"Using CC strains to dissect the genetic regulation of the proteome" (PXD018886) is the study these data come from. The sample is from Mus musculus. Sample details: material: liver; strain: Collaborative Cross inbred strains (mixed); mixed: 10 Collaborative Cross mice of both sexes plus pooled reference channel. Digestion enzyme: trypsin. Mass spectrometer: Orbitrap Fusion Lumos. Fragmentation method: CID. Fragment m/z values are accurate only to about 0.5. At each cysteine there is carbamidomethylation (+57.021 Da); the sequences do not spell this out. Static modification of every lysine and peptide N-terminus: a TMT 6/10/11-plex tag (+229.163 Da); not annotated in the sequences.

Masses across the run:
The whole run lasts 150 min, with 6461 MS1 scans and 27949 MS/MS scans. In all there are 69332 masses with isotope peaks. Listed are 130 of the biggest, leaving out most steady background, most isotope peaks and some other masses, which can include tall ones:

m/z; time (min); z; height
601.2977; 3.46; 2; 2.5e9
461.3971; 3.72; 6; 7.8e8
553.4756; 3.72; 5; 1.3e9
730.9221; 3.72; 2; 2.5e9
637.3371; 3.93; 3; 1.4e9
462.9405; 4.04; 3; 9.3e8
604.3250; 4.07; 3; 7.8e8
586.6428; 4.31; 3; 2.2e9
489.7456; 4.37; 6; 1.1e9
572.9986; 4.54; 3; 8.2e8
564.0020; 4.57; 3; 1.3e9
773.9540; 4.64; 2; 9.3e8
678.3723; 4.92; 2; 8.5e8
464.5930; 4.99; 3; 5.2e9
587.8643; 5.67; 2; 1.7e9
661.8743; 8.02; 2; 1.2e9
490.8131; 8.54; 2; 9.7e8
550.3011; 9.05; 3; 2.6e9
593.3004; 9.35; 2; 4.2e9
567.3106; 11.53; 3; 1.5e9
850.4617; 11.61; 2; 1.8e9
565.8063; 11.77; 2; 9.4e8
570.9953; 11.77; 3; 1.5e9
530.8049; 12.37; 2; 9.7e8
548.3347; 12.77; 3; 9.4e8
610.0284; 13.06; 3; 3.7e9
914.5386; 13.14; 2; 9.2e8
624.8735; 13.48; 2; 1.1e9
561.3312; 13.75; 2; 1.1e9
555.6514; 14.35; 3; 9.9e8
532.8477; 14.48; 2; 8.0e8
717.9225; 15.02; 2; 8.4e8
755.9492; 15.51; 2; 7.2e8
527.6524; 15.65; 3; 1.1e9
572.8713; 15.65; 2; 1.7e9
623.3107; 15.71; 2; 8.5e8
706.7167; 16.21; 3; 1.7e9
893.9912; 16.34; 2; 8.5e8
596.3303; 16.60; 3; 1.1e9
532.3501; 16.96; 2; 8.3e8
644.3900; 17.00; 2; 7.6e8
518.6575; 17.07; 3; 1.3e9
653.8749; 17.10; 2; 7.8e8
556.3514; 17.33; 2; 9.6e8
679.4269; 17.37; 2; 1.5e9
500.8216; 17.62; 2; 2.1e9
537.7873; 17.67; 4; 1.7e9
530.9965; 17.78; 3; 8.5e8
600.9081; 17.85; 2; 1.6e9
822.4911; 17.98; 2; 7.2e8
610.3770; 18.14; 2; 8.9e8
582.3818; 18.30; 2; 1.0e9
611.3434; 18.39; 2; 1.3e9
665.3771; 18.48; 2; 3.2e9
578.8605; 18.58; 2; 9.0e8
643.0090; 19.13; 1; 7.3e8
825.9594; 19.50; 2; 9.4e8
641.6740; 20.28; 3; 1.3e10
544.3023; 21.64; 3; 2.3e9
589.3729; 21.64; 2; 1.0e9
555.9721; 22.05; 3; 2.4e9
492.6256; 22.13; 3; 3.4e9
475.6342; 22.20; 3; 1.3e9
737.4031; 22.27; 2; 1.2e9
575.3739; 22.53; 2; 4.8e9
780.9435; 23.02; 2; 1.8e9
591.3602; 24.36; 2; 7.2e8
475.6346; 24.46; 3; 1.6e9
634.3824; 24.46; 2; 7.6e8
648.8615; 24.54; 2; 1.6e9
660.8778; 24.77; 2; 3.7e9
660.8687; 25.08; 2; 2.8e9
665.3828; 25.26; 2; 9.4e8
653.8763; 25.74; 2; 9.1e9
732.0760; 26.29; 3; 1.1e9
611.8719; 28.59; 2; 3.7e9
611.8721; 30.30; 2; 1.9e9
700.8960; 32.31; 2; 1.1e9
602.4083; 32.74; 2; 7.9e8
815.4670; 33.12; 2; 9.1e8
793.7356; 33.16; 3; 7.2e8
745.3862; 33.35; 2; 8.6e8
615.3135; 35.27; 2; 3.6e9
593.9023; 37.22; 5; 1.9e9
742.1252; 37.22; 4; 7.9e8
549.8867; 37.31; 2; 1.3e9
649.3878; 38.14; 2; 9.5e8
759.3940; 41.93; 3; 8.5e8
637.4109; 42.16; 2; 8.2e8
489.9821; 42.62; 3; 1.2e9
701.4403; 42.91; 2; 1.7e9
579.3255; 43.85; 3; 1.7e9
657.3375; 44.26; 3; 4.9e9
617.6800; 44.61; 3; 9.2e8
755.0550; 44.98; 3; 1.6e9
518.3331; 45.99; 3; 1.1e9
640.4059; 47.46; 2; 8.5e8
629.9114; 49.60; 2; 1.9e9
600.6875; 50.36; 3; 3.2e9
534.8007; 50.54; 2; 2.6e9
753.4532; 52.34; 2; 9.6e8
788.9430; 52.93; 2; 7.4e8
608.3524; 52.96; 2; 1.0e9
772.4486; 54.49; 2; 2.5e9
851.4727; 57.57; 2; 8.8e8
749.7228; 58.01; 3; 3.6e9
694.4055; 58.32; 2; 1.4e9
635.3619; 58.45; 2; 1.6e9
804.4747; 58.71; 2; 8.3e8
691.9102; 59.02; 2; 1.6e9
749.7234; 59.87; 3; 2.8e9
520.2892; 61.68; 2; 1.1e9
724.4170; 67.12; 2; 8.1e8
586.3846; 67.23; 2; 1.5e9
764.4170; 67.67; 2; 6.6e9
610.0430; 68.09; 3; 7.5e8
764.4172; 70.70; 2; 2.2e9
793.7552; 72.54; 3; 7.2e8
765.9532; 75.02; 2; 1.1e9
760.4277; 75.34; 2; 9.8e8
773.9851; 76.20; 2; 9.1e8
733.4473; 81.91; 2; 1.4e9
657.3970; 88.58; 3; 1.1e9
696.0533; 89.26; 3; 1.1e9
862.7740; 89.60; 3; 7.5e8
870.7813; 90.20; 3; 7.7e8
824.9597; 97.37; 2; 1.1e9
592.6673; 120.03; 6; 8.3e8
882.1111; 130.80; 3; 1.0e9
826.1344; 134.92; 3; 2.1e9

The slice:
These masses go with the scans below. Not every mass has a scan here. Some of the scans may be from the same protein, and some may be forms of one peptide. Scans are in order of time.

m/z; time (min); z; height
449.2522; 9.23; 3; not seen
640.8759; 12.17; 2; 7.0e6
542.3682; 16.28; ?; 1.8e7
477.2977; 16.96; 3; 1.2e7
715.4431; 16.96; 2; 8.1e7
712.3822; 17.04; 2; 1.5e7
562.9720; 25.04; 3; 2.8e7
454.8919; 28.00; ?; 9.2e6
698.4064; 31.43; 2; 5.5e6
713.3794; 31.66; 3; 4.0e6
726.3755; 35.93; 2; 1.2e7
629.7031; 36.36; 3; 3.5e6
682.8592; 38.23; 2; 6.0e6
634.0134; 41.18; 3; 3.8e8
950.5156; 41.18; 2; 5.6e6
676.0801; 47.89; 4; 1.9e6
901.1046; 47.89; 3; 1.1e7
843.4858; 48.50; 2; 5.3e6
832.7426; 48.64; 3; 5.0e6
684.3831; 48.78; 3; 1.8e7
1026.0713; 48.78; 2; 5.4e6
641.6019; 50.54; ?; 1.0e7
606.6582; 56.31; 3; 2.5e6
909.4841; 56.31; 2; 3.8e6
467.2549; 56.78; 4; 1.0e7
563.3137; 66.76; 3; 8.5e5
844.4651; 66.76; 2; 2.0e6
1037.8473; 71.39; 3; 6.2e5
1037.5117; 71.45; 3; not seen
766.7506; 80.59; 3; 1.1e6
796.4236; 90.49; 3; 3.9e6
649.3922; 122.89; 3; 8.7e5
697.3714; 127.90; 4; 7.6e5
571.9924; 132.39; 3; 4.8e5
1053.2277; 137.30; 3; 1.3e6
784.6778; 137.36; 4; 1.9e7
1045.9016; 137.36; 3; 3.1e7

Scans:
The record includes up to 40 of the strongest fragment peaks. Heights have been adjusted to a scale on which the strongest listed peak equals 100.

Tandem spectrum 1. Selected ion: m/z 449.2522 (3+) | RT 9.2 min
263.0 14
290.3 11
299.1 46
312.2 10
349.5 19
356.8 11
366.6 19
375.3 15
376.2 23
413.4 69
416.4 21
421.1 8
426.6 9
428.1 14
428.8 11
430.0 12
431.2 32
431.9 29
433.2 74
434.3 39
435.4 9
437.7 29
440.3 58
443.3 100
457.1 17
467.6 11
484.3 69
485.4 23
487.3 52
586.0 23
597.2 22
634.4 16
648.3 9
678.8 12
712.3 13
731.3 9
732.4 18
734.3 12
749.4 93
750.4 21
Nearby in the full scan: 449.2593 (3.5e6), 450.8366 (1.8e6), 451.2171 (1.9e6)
Peptide matches:
1. SVAFDLATHR, 0.99
From: Methylmalonyl-CoA mutase, mitochondrial (Mmut, P16332)
Peaks accounted for: 299.1 y5²⁺; 312.2 y2; 356.8 y6²⁺; 375.3 b5²⁺; 413.4 y3; 416.4 b2; 431.9 b6²⁺; 443.3 p-H2O³⁺; 467.6 b7²⁺; 484.3 y4; 485.4 y4 isotope; 487.3 b3; 597.2 y5; 634.4 b4; 712.3 y6; 749.4 b5; 750.4 b5 isotope

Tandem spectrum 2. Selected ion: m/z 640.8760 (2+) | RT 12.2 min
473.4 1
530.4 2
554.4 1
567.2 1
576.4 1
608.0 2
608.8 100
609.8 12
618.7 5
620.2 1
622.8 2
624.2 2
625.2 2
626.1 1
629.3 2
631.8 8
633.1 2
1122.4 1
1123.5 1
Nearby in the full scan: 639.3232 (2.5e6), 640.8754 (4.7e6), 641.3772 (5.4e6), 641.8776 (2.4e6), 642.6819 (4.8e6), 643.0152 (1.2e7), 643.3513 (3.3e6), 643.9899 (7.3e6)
Peptide matches:
1. GFGM[Oxidation]IGPK, 0.90
From: Transmembrane protein 214 (Tmem214, Q8BM55)
Peaks accounted for: 530.4 y3; 631.8 p-H2O²⁺

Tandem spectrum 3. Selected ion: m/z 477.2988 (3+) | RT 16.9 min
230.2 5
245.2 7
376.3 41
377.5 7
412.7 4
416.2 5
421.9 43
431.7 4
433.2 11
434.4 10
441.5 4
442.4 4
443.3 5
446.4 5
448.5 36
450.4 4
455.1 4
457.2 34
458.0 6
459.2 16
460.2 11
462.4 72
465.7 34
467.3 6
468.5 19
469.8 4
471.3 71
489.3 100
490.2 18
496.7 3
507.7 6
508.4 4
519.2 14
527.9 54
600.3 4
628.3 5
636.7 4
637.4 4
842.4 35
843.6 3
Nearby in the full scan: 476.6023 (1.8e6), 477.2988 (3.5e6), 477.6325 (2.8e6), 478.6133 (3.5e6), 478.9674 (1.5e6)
Peptide matches:
1. ALGEANGVLK, 0.99
From: Transmembrane protein 214 (Tmem214, Q8BM55)
Peaks accounted for: 245.2 y2²⁺; 376.3 y1; 421.9 b7²⁺; 443.3 a3; 462.4 b8-H2O²⁺; 489.3 y2; 490.2 y2 isotope; 519.2 b9-H2O²⁺ or b9-NH3²⁺; 527.9 b9²⁺; 600.3 b4; 842.4 b7; 843.6 b7 isotope

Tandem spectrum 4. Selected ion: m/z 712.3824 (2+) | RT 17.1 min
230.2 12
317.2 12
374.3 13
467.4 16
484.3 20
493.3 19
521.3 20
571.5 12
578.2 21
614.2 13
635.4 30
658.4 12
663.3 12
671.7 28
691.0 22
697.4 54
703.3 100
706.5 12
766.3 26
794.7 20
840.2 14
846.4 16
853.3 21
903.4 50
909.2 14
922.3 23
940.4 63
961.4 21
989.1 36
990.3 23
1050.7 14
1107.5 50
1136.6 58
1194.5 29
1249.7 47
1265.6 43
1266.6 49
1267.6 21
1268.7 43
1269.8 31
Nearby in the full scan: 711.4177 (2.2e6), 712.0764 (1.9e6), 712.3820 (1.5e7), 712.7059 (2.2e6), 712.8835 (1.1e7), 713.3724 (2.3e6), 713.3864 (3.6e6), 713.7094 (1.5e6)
Peptide matches:
1. SGFGGMSSPVIR, 0.99
From: Nuclear pore complex protein Nup107 (Nup107, Q8BH74)
Peaks accounted for: 317.2 b1; 374.3 b2; 484.3 y4; 493.3 a3; 521.3 b3; 571.5 y5; 578.2 b4; 635.4 b5; 658.4 y6; 703.3 p-H2O²⁺; 766.3 b6; 846.4 y8; 853.3 b7; 903.4 y9; 922.3 b8-H2O; 940.4 b8; 1107.5 y11; 1136.6 b10; 1249.7 b11

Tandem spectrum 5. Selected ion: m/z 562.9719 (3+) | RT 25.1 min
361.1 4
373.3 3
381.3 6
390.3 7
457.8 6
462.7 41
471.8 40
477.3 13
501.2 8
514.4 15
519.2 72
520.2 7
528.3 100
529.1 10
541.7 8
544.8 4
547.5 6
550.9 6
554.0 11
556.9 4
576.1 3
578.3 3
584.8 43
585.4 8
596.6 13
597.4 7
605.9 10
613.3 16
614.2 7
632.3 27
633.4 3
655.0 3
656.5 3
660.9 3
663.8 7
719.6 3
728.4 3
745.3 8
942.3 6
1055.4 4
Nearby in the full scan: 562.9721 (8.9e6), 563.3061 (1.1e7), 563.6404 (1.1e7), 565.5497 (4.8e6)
Peptide matches:
1. HPDISYILGTEGR, 0.99
From: Nuclear pore complex protein Nup107 (Nup107, Q8BH74)
Peaks accounted for: 361.1 y3; 373.3 y7²⁺; 390.3 b5²⁺; 462.7 b6-H2O²⁺ or y4; 471.8 b6²⁺; 501.2 y5-H2O; 519.2 y5; 520.2 y5 isotope; 528.3 b7²⁺; 584.8 b8²⁺; 613.3 b9²⁺; 632.3 y6; 633.4 y6 isotope; 660.9 y12²⁺; 663.8 b10²⁺; 745.3 y7; 942.3 b6; 1055.4 b7

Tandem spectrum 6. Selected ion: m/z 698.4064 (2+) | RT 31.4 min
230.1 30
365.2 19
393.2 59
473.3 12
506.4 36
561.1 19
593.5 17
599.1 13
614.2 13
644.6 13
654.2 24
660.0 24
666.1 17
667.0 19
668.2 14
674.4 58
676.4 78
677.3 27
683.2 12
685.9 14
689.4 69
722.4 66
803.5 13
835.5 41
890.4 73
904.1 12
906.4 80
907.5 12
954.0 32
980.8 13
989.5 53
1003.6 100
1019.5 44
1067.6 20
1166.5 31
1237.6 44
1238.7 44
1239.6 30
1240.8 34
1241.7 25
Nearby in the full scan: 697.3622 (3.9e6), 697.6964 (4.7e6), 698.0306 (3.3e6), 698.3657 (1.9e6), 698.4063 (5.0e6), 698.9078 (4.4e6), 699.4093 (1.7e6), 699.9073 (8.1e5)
Peptide matches:
1. YISEIAITTR, 0.99
From: Ubiquitin carboxyl-terminal hydrolase 9X (Usp9x, P70398)
Peaks accounted for: 365.2 a1; 393.2 b1; 473.3 y4-NH3; 506.4 b2; 561.1 y5; 593.5 b3; 674.4 y6; 689.4 p-H2O²⁺; 722.4 b4; 803.5 y7; 835.5 b5; 890.4 y8; 906.4 b6; 907.5 b6 isotope; 1003.6 y9; 1019.5 b7

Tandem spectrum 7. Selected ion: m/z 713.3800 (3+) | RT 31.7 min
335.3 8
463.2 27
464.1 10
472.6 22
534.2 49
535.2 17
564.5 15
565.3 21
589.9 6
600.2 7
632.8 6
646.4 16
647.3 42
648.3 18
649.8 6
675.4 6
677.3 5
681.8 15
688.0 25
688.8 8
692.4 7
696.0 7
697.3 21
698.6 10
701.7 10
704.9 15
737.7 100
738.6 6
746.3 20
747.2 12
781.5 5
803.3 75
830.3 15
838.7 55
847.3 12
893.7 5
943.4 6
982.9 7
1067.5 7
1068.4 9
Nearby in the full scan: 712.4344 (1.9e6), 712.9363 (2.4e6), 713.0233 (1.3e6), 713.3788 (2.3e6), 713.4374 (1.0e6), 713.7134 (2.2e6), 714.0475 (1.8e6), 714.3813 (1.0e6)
Peptide matches:
1. SIQGSQLQGYTVLAQCR, 0.99
From: Selenocysteine lyase (Scly, Q9JLI6)
Peaks accounted for: 463.2 y3; 464.1 y3 isotope; 534.2 y4; 535.2 y4 isotope; 565.3 b9²⁺; 646.4 b10²⁺; 647.3 y5; 648.3 y5 isotope; 688.0 b11-H2O²⁺; 697.3 b11²⁺; 737.7 b12-H2O²⁺; 746.3 y6; 747.2 y6 isotope; 803.3 b13²⁺; 830.3 b6 or y7-NH3; 838.7 b14²⁺; 847.3 y7; 893.7 b15-H2O²⁺; 943.4 b7; 1067.5 y9

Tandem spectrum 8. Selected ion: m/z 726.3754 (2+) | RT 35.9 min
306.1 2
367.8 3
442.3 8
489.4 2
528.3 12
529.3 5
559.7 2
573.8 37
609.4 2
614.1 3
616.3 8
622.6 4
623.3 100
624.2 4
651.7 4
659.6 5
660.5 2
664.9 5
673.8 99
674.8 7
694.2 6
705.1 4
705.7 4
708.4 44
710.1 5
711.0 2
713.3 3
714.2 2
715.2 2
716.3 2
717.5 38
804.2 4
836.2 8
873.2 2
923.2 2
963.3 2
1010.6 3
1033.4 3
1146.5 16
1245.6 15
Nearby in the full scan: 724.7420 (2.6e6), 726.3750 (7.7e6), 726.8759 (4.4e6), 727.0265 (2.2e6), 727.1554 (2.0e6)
Peptide matches:
1. LVSSPCCIVTS, 0.99
From: Heat shock protein HSP 90-beta (Hsp90ab1, P11499)
Peaks accounted for: 306.1 y3; 442.3 b2; 529.3 b3; 616.3 b4; 713.3 b5; 717.5 p-H2O²⁺; 836.2 y7; 1033.4 b7; 1146.5 b8; 1245.6 b9

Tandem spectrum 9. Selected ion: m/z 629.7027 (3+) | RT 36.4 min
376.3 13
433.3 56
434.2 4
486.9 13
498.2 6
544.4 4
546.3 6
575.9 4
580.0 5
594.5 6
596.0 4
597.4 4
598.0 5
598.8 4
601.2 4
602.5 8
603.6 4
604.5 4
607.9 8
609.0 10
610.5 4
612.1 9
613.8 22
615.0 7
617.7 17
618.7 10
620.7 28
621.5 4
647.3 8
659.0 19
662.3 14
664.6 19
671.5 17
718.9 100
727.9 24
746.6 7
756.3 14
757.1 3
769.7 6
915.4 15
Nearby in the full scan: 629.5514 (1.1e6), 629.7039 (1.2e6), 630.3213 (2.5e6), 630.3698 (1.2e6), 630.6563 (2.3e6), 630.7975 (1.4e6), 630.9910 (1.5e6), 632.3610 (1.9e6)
Peptide matches:
1. TNAQTGLPEVTIGK, 0.90
From: BPI fold-containing family A member 2 (Bpifa2, P07743)
Peaks accounted for: 376.3 y1; 433.3 y2; 434.2 y2 isotope; 486.9 y7²⁺; 546.3 y3; 612.1 b10-H2O²⁺; 620.7 b10²⁺; 647.3 y4; 662.3 b11-H2O²⁺; 671.5 b11²⁺; 718.9 b12-H2O²⁺; 727.9 b12²⁺; 746.6 y5; 756.3 b13²⁺; 915.4 b7

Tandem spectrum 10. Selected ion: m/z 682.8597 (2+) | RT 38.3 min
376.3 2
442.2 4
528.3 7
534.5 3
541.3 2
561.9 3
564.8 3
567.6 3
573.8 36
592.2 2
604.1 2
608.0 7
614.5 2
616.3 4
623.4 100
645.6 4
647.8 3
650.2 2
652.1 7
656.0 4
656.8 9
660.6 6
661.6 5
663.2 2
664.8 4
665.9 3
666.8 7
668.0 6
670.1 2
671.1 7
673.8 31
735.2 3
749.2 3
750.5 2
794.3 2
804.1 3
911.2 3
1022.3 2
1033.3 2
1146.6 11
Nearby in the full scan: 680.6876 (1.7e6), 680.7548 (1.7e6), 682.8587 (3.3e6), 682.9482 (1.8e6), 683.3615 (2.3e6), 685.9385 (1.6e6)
Relative to scan 8, the neutral mass is about 87.03 Da lighter. Shared peaks include that scan's b2, b4, b7 and b8. Moved by the same mass: that scan's y7 to 749.2 (y6 here).
Peptide matches:
1. LVSSPCCIVT, 0.90
From: Heat shock protein HSP 90-beta (Hsp90ab1, P11499)
Peaks accounted for: 442.2 b2; 616.3 b4; 652.1 y5; 673.8 p-H2O²⁺; 749.2 y6; 1033.3 b7; 1146.6 b8

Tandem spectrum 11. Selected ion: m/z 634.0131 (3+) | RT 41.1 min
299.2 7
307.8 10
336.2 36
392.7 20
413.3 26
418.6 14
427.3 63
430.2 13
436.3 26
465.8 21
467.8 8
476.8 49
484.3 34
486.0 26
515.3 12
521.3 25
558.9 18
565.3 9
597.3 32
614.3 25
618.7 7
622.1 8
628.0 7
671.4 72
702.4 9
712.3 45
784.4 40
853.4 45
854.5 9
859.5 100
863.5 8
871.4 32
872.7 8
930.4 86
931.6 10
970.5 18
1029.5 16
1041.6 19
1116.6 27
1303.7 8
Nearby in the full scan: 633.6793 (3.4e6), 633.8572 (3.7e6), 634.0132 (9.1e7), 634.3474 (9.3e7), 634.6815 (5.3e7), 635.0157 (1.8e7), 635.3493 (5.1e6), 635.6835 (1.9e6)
Compared with scan 1, this peptide measures about 554.28 Da heavier. The peaks in common include scan 1's y3, y4, y5, y5²⁺ and y6. Moved by the same mass: that scan's b2 to 970.5 (b8 here), b3 to 1041.6 (b9 here), b5 to 1303.7 (b11 here).
Peptide matches:
1. AGQQGLSVAFDLATHR, 0.99
From: Methylmalonyl-CoA mutase, mitochondrial (Mmut, P16332)
Peaks accounted for: 299.2 y5²⁺; 307.8 b4²⁺; 336.2 b5²⁺; 392.7 b6²⁺; 413.3 y3; 436.3 b7²⁺; 465.8 y8²⁺; 476.8 b8-H2O²⁺; 484.3 y4; 486.0 b8²⁺ or b3; 515.3 y9²⁺; 521.3 b9²⁺; 558.9 y10²⁺; 597.3 y5; 614.3 b4; 628.0 p-H2O³⁺; 671.4 b5; 712.3 y6; 784.4 b6; 853.4 b7-H2O; 854.5 b7-H2O isotope; 859.5 y7; 863.5 b15²⁺; 871.4 b7; 930.4 y8; 931.6 y8 isotope; 970.5 b8; 1029.5 y9; 1041.6 b9; 1116.6 y10; 1303.7 b11

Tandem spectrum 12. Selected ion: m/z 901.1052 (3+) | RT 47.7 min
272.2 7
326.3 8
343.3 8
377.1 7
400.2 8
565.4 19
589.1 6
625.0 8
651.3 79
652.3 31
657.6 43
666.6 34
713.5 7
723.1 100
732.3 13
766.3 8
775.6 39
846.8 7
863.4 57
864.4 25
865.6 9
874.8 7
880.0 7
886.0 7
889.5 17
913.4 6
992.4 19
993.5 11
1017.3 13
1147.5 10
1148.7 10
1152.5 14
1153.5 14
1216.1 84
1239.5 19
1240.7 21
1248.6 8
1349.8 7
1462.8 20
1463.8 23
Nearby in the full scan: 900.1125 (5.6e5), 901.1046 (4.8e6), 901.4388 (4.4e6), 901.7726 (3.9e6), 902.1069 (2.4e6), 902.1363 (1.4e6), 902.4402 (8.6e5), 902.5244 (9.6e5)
Peptide matches:
1. GIPSEAESFTTLSCEPDPPNAPR, 0.99
From: Fibronectin type-III domain-containing protein 3A (Fndc3a, Q8BX90)
Peaks accounted for: 272.2 y2; 326.3 y6²⁺; 343.3 y3; 400.2 b2; 625.0 b10²⁺; 651.3 y6; 652.3 y6 isotope; 666.6 b11-H2O²⁺; 713.5 b5; 723.1 b12-H2O²⁺; 732.3 b12²⁺; 775.6 b13²⁺; 863.4 y8; 864.4 y8 isotope; 886.0 y16-H2O²⁺; 913.4 b7; 992.4 y9; 993.5 y9 isotope; 1147.5 b9; 1152.5 y10; 1239.5 y11; 1248.6 b10; 1349.8 b11; 1462.8 b12; 1463.8 b12 isotope

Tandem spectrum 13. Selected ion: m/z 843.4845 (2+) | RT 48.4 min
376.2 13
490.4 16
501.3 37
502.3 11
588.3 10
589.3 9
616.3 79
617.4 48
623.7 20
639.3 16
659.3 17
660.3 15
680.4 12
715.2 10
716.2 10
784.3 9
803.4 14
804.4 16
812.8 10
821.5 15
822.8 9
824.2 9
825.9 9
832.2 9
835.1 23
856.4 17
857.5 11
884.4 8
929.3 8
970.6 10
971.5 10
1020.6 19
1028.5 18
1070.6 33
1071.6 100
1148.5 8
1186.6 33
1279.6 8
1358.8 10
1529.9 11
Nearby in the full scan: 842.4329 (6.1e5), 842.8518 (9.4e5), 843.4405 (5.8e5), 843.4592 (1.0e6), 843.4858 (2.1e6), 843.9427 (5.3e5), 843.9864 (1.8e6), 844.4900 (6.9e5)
Peptide matches:
1. VGDDPAVWQLK, 0.65
From: Talin-1 (Tln1, P26039), if the peptide is right
Peaks accounted for: 376.2 y1; 501.3 b3; 502.3 b3 isotope; 588.3 a4; 616.3 b4; 617.4 y3; 784.3 b6; 803.4 y4; 1070.6 y7

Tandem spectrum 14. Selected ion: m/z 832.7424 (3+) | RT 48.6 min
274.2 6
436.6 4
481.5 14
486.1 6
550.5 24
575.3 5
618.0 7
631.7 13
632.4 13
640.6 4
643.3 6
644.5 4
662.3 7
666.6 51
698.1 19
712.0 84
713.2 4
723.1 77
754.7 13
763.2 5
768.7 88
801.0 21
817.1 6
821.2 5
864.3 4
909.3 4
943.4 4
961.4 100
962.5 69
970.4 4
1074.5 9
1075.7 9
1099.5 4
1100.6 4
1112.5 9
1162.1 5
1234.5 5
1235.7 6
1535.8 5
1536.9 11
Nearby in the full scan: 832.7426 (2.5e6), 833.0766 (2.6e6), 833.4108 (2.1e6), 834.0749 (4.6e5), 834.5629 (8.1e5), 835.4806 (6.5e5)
Peptide matches:
1. LHYPMVEYCIPTTSGEDVR, 0.99
From: Utrophin (Utrn, E9Q6R7)
Peaks accounted for: 274.2 y2; 481.5 y9²⁺; 550.5 b7²⁺; 575.3 y5; 618.0 y11²⁺; 631.7 b8²⁺; 643.3 b3; 662.3 y6; 712.0 b9²⁺; 754.7 y13-H2O²⁺; 763.2 y7; 768.7 b10²⁺; 817.1 b11²⁺; 864.3 y8; 943.4 y9-H2O; 961.4 y9 or b14²⁺; 970.4 b6; 1074.5 y10; 1099.5 b7; 1100.6 b7 isotope; 1112.5 b17²⁺; 1234.5 y11; 1535.8 b10

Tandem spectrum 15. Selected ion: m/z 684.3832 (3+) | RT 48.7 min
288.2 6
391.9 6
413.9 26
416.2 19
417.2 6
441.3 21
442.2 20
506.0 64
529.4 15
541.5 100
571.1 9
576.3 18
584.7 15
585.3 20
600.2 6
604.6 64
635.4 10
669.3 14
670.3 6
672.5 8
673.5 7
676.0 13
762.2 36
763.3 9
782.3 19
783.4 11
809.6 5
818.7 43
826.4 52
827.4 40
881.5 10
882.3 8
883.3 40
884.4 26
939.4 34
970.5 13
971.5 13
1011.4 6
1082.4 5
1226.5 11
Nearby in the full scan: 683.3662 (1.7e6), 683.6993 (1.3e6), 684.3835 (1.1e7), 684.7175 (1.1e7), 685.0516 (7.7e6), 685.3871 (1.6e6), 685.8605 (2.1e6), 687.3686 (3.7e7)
Peptide matches:
1. QPDVIVEASGPEAIQIR, 0.99
From: Utrophin (Utrn, E9Q6R7)
Peaks accounted for: 288.2 y2; 413.9 y7²⁺; 416.2 y3; 417.2 y3 isotope; 441.3 b6²⁺; 506.0 b7²⁺; 529.4 y4; 541.5 b8²⁺; 576.3 b9-H2O²⁺ or b9-NH3²⁺; 585.3 b9²⁺; 600.2 y5; 604.6 b10-H2O²⁺; 635.4 y12²⁺; 669.3 b4; 670.3 b4 isotope; 762.2 b13²⁺; 782.3 b5; 783.4 b5 isotope; 818.7 b14²⁺; 826.4 y7; 881.5 b6; 883.3 y8; 884.4 y8 isotope; 939.4 b16²⁺; 970.5 y9

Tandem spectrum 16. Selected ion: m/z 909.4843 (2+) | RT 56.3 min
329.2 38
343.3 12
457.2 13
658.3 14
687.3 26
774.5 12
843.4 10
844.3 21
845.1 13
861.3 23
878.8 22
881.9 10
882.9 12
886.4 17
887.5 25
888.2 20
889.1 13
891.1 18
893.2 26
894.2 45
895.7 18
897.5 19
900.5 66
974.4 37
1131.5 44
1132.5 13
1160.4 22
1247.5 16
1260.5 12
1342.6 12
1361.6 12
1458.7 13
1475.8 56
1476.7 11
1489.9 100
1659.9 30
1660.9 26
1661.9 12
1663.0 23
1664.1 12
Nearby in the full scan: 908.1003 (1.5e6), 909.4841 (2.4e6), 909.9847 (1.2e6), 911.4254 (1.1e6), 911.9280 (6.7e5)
Peptide matches:
1. INTESSLWSLEPGR, 0.99
From: NudC domain-containing protein 3 (Nudcd3, Q8R1N4)
Peaks accounted for: 329.2 y3; 343.3 b1; 457.2 b2; 658.3 y6; 687.3 b4; 774.5 b5; 843.4 b6-H2O; 844.3 y7 or b6-NH3; 861.3 b6; 900.5 p-H2O²⁺; 974.4 b7; 1131.5 y10; 1132.5 y10 isotope; 1160.4 b8; 1247.5 b9; 1260.5 y11; 1342.6 b10-H2O; 1361.6 y12; 1475.8 y13; 1476.7 y13 isotope; 1489.9 b11

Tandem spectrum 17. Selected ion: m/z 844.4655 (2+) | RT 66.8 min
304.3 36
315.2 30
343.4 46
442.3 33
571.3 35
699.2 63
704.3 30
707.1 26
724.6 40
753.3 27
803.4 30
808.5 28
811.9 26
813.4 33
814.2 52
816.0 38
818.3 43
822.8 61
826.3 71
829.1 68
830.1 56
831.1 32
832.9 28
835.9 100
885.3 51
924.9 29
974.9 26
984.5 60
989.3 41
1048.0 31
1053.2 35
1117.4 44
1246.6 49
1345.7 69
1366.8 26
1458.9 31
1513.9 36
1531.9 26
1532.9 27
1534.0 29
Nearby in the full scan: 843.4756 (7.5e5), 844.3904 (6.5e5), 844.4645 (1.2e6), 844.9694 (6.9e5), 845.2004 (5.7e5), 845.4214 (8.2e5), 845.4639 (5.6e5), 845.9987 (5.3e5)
Peptide matches:
1. LVEQWVGLTEER, 0.99
From: Kinesin-like protein KIF13A (Kif13a, Q9EQW7)
Peaks accounted for: 304.3 y2; 315.2 a1; 343.4 b1; 442.3 b2; 571.3 b3; 699.2 b4; 704.3 y6; 803.4 y7; 835.9 p-H2O²⁺; 885.3 b5; 984.5 b6; 989.3 y8; 1117.4 y9; 1246.6 y10; 1345.7 y11; 1366.8 b10-H2O; 1513.9 b11

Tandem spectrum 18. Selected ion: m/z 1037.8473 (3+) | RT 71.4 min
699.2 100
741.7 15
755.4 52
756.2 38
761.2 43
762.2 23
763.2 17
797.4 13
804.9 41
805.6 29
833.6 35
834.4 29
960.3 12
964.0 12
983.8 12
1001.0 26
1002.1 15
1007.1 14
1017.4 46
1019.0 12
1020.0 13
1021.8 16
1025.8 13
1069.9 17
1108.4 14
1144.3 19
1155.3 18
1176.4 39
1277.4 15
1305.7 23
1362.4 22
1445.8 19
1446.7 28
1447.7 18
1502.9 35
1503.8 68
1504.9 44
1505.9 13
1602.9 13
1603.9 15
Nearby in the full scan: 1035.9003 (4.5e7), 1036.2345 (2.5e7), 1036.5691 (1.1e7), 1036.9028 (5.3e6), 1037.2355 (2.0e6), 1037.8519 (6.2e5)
Peptide matches:
1. QCQDPTGHQDLVGPYSTTVFFISQR with an M+1 precursor, 0.90
From: Fibronectin type-III domain-containing protein 3A (Fndc3a, Q8BX90)
Peaks accounted for: 699.2 y18³⁺ or b10²⁺; 755.4 b11²⁺; 761.2 b4; 762.2 b4 isotope; 797.4 y6; 804.9 b12²⁺; 833.6 b13²⁺; 1007.1 b16²⁺; 1108.4 b18²⁺; 1445.8 y12; 1502.9 y13

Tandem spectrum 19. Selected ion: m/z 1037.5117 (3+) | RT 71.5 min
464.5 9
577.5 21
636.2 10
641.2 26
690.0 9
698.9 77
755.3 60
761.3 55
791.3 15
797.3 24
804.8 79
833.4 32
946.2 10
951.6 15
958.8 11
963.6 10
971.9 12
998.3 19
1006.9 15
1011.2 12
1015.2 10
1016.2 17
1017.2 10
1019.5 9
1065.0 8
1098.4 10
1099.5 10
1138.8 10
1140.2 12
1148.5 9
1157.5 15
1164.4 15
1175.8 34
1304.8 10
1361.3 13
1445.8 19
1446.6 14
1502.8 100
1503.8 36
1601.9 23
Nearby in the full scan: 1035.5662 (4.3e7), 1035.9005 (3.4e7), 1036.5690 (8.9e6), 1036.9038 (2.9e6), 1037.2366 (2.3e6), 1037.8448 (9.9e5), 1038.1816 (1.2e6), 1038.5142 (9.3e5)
Peptide matches:
1. QCQDPTGHQDLVGPYSTTVFFISQR, 0.99
From: Fibronectin type-III domain-containing protein 3A (Fndc3a, Q8BX90)
Peaks accounted for: 577.5 b8²⁺; 641.2 b9²⁺; 698.9 b10²⁺; 755.3 b11²⁺; 761.3 b4; 804.8 b12²⁺; 833.4 b13²⁺; 963.6 b15²⁺; 1006.9 b16²⁺; 1148.5 b19-H2O²⁺; 1157.5 b19²⁺; 1175.8 y21²⁺; 1304.8 b21²⁺; 1361.3 b22²⁺; 1445.8 y12; 1446.6 y12 isotope; 1502.8 y13; 1503.8 y13 isotope; 1601.9 y14

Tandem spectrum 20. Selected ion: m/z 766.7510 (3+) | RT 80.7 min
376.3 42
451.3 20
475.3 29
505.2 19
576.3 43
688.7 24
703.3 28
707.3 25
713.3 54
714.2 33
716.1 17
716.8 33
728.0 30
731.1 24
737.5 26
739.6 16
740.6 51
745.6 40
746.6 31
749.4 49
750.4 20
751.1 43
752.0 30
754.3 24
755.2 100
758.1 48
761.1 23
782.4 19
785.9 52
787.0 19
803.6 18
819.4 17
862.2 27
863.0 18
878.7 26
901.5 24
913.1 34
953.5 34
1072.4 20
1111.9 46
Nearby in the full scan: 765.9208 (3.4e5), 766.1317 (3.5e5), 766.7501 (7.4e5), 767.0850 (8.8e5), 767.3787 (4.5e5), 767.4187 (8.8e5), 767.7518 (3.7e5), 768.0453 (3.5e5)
Peptide matches:
1. PFGQCYEFLTLHTVK, 0.99
From: Ubiquitin carboxyl-terminal hydrolase 9X (Usp9x, P70398)
Peaks accounted for: 376.3 y1; 475.3 y2; 576.3 y3; 713.3 y4; 728.0 b10-H2O²⁺; 740.6 y10²⁺; 761.1 p-H2O³⁺; 819.4 b5; 862.2 b12²⁺; 913.1 y13²⁺

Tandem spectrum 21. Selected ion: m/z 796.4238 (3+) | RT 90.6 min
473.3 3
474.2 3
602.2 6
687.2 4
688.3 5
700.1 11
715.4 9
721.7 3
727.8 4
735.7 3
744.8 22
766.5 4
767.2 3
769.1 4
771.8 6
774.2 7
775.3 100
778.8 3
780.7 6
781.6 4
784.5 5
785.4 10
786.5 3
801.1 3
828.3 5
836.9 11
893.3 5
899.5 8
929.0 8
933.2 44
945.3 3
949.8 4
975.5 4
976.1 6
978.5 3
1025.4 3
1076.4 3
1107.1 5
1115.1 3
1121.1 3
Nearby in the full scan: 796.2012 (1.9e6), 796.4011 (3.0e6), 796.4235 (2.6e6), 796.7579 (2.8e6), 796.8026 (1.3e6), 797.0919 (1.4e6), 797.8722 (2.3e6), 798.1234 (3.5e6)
Peptide matches:
1. ALTQCAASGDGNILALAVDAAR, 0.60
From: Methylmalonyl-CoA mutase, mitochondrial (Mmut, P16332), if the peptide is right
Peaks accounted for: 602.2 y6; 688.3 b12²⁺; 715.4 y7; 721.7 y15²⁺; 744.8 b13²⁺; 775.3 a5; 785.4 b5-H2O; 836.9 b15²⁺; 899.5 y9; 929.0 b17²⁺; 1107.1 b21²⁺

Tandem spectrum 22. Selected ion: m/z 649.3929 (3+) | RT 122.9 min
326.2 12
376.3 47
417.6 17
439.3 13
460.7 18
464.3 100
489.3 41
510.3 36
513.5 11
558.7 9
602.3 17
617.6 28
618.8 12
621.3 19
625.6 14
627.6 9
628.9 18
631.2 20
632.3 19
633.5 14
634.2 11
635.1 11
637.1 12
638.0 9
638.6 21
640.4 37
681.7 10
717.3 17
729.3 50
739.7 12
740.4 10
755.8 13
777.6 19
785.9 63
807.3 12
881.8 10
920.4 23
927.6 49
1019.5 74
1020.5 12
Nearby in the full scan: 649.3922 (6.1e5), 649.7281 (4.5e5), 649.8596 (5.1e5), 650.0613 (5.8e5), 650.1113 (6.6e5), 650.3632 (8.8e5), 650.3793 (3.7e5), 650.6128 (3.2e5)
Peptide matches:
1. GIDYEIVPIN[Deamidated]LIK, 0.99
From: Maleylacetoacetate isomerase (Gstz1, Q9WVL0)
Peaks accounted for: 376.3 y1; 460.7 b6²⁺; 464.3 y6²⁺; 489.3 y2; 510.3 b7²⁺; 558.7 b8²⁺; 602.3 y3; 635.1 y9²⁺; 717.3 y4; 729.3 b11²⁺; 785.9 b12²⁺; 807.3 b5; 920.4 b6; 927.6 y6; 1019.5 b7; 1020.5 b7 isotope

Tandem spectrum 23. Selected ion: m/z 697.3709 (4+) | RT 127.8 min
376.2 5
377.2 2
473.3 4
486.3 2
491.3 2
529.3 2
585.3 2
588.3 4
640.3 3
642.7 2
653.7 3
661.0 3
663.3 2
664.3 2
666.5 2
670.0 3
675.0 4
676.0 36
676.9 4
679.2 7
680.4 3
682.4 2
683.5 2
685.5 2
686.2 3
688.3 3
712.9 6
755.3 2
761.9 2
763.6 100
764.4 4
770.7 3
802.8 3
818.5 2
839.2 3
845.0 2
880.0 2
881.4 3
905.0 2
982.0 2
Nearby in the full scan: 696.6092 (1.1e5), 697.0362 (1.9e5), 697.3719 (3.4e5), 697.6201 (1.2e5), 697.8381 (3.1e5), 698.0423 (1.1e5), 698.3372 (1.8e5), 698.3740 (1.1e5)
Peptide matches:
1. IPEALAGPPNDFGLFLSDDDPK, 0.90
From: Talin-1 (Tln1, P26039)
Peaks accounted for: 376.2 y1; 473.3 y2; 588.3 y3; 640.3 b4; 881.4 b7; 905.0 y14²⁺; 982.0 y16²⁺

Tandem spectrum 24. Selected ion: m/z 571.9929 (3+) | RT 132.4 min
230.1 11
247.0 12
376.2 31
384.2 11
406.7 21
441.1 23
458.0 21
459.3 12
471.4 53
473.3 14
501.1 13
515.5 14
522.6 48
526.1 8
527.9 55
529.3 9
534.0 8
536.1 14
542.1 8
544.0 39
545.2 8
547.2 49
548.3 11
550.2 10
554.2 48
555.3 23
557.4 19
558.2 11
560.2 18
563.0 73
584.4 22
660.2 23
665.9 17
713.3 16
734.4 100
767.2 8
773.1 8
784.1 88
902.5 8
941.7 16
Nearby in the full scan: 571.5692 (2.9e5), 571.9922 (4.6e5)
Peptide matches:
1. ADIALVELLYHVE, 0.99
From: Glutathione S-transferase A3 (Gsta3, P30115)
Peaks accounted for: 247.0 y2; 384.2 y3; 406.7 b6²⁺; 471.4 b7²⁺; 501.1 y8²⁺ or a3; 527.9 b8²⁺; 529.3 b3; 547.2 y4; 548.3 y4 isotope; 584.4 b9²⁺ or y10-H2O²⁺; 660.2 y5; 665.9 b10²⁺; 713.3 b5; 734.4 b11²⁺; 784.1 b12²⁺; 902.5 y7; 941.7 b7

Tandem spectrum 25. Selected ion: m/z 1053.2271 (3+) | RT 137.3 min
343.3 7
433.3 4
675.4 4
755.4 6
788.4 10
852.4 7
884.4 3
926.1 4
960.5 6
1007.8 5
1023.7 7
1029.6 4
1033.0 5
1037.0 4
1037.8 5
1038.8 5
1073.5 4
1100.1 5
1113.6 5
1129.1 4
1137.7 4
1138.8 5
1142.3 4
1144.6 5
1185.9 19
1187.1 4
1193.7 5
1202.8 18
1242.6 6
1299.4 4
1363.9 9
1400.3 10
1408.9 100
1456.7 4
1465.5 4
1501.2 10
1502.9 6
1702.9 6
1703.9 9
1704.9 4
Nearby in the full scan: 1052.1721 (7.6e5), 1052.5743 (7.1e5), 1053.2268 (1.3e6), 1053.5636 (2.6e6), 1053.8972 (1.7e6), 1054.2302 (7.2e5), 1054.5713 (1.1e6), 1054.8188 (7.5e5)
Peptide matches: no reliable match

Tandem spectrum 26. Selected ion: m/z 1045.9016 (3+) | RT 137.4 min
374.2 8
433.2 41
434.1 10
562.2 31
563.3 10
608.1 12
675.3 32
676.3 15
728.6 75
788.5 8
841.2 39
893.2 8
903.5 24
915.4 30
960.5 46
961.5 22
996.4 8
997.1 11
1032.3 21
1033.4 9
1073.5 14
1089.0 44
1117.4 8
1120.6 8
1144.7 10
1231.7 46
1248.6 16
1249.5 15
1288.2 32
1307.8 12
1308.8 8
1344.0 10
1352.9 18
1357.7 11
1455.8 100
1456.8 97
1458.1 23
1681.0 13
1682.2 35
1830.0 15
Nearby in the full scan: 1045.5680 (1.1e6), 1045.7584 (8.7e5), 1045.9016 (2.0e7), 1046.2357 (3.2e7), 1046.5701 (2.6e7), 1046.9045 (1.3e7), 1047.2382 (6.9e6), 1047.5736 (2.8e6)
Peptide matches:
1. IPVTDEEQTNVPYIYAIGDILEGK, 0.90
From: Thioredoxin reductase 1, cytoplasmic (Txnrd1, Q9JMH6)
Peaks accounted for: 433.2 y2; 434.1 y2 isotope; 562.2 y3; 563.3 y3 isotope; 675.3 y4; 676.3 y4 isotope; 728.6 b11²⁺; 788.5 y5; 841.2 y13²⁺; 903.5 y6; 915.4 b14²⁺; 960.5 y7; 961.5 y7 isotope; 1032.3 b16²⁺; 1073.5 y8; 1089.0 b17²⁺; 1117.4 b18²⁺; 1144.7 y9; 1248.6 y20²⁺; 1307.8 y10; 1308.8 y10 isotope; 1455.8 b11; 1456.8 b11 isotope; 1681.0 y13

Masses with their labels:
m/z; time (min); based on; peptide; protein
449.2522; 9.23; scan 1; SVAFDLATHR; Mmut
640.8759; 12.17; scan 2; GFGM[Oxidation]IGPK; Tmem214
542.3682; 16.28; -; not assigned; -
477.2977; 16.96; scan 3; ALGEANGVLK; Tmem214
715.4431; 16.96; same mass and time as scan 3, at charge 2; ALGEANGVLK; Tmem214
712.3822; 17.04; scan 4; SGFGGMSSPVIR; Nup107
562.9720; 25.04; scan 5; HPDISYILGTEGR; Nup107
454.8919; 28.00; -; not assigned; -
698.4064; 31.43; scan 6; YISEIAITTR; Usp9x
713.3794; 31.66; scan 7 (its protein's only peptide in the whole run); SIQGSQLQGYTVLAQCR; Scly (rests on one peptide)
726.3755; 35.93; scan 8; LVSSPCCIVTS; Hsp90ab1
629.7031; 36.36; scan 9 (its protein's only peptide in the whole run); TNAQTGLPEVTIGK; Bpifa2 (rests on one peptide)
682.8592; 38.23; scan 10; LVSSPCCIVT; Hsp90ab1
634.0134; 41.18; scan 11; AGQQGLSVAFDLATHR; Mmut
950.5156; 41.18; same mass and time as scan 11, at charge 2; AGQQGLSVAFDLATHR; Mmut
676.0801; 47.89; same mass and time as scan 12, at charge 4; GIPSEAESFTTLSCEPDPPNAPR; Fndc3a
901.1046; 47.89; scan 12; GIPSEAESFTTLSCEPDPPNAPR; Fndc3a
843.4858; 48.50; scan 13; VGDDPAVWQLK (uncertain); Tln1, if the peptide is right
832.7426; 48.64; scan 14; LHYPMVEYCIPTTSGEDVR; Utrn
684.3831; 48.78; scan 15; QPDVIVEASGPEAIQIR; Utrn
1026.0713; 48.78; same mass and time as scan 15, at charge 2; QPDVIVEASGPEAIQIR; Utrn
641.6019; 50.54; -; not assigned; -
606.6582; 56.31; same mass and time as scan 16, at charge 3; INTESSLWSLEPGR; Nudcd3
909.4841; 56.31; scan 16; INTESSLWSLEPGR; Nudcd3
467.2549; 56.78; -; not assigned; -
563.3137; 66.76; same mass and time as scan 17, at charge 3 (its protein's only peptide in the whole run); LVEQWVGLTEER; Kif13a (rests on one peptide)
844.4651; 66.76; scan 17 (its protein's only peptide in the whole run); LVEQWVGLTEER; Kif13a (rests on one peptide)
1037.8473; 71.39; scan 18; QCQDPTGHQDLVGPYSTTVFFISQR with an M+1 precursor; Fndc3a
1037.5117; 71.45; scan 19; QCQDPTGHQDLVGPYSTTVFFISQR; Fndc3a
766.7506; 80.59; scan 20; PFGQCYEFLTLHTVK; Usp9x
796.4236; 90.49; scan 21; ALTQCAASGDGNILALAVDAAR (uncertain); Mmut, if the peptide is right
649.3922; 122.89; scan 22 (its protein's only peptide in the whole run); GIDYEIVPIN[Deamidated]LIK; Gstz1 (rests on one peptide)
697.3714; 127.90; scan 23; IPEALAGPPNDFGLFLSDDDPK; Tln1
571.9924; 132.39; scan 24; ADIALVELLYHVE; Gsta3
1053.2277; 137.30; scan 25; not assigned; -
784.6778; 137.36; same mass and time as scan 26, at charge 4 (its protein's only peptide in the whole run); IPVTDEEQTNVPYIYAIGDILEGK; Txnrd1 (rests on one peptide)
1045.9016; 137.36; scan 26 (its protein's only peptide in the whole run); IPVTDEEQTNVPYIYAIGDILEGK; Txnrd1 (rests on one peptide)

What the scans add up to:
- Scans 1 and 11: 2 peptides of Methylmalonyl-CoA mutase, mitochondrial (Mmut, P16332). These scans cover residues 127-142 of its 748 residues. Scan 21 may belong here too.
- Scans 2 and 3: 2 peptides of Transmembrane protein 214 (Tmem214, Q8BM55). These scans cover residues 37-46 and 311-318 of its 687 residues.
- Scans 4 and 5: 2 peptides of Nuclear pore complex protein Nup107 (Nup107, Q8BH74). These scans cover residues 4-15 and 74-86 of its 926 residues.
- Scans 6 and 20: 2 peptides of Ubiquitin carboxyl-terminal hydrolase 9X (Usp9x, P70398). These scans cover residues 258-272 and 1968-1977 of its 2559 residues.
- Scans 8 and 10: 2 peptides of Heat shock protein HSP 90-beta (Hsp90ab1, P11499). These scans cover residues 584-594 of its 724 residues.
- Scans 12, 18 and 19: 2 peptides of Fibronectin type-III domain-containing protein 3A (Fndc3a, Q8BX90). These scans cover residues 356-378 and 1123-1147 of its 1198 residues.
- Scans 14 and 15: 2 peptides of Utrophin (Utrn, E9Q6R7). These scans cover residues 1931-1947 and 3107-3125 of its 3430 residues.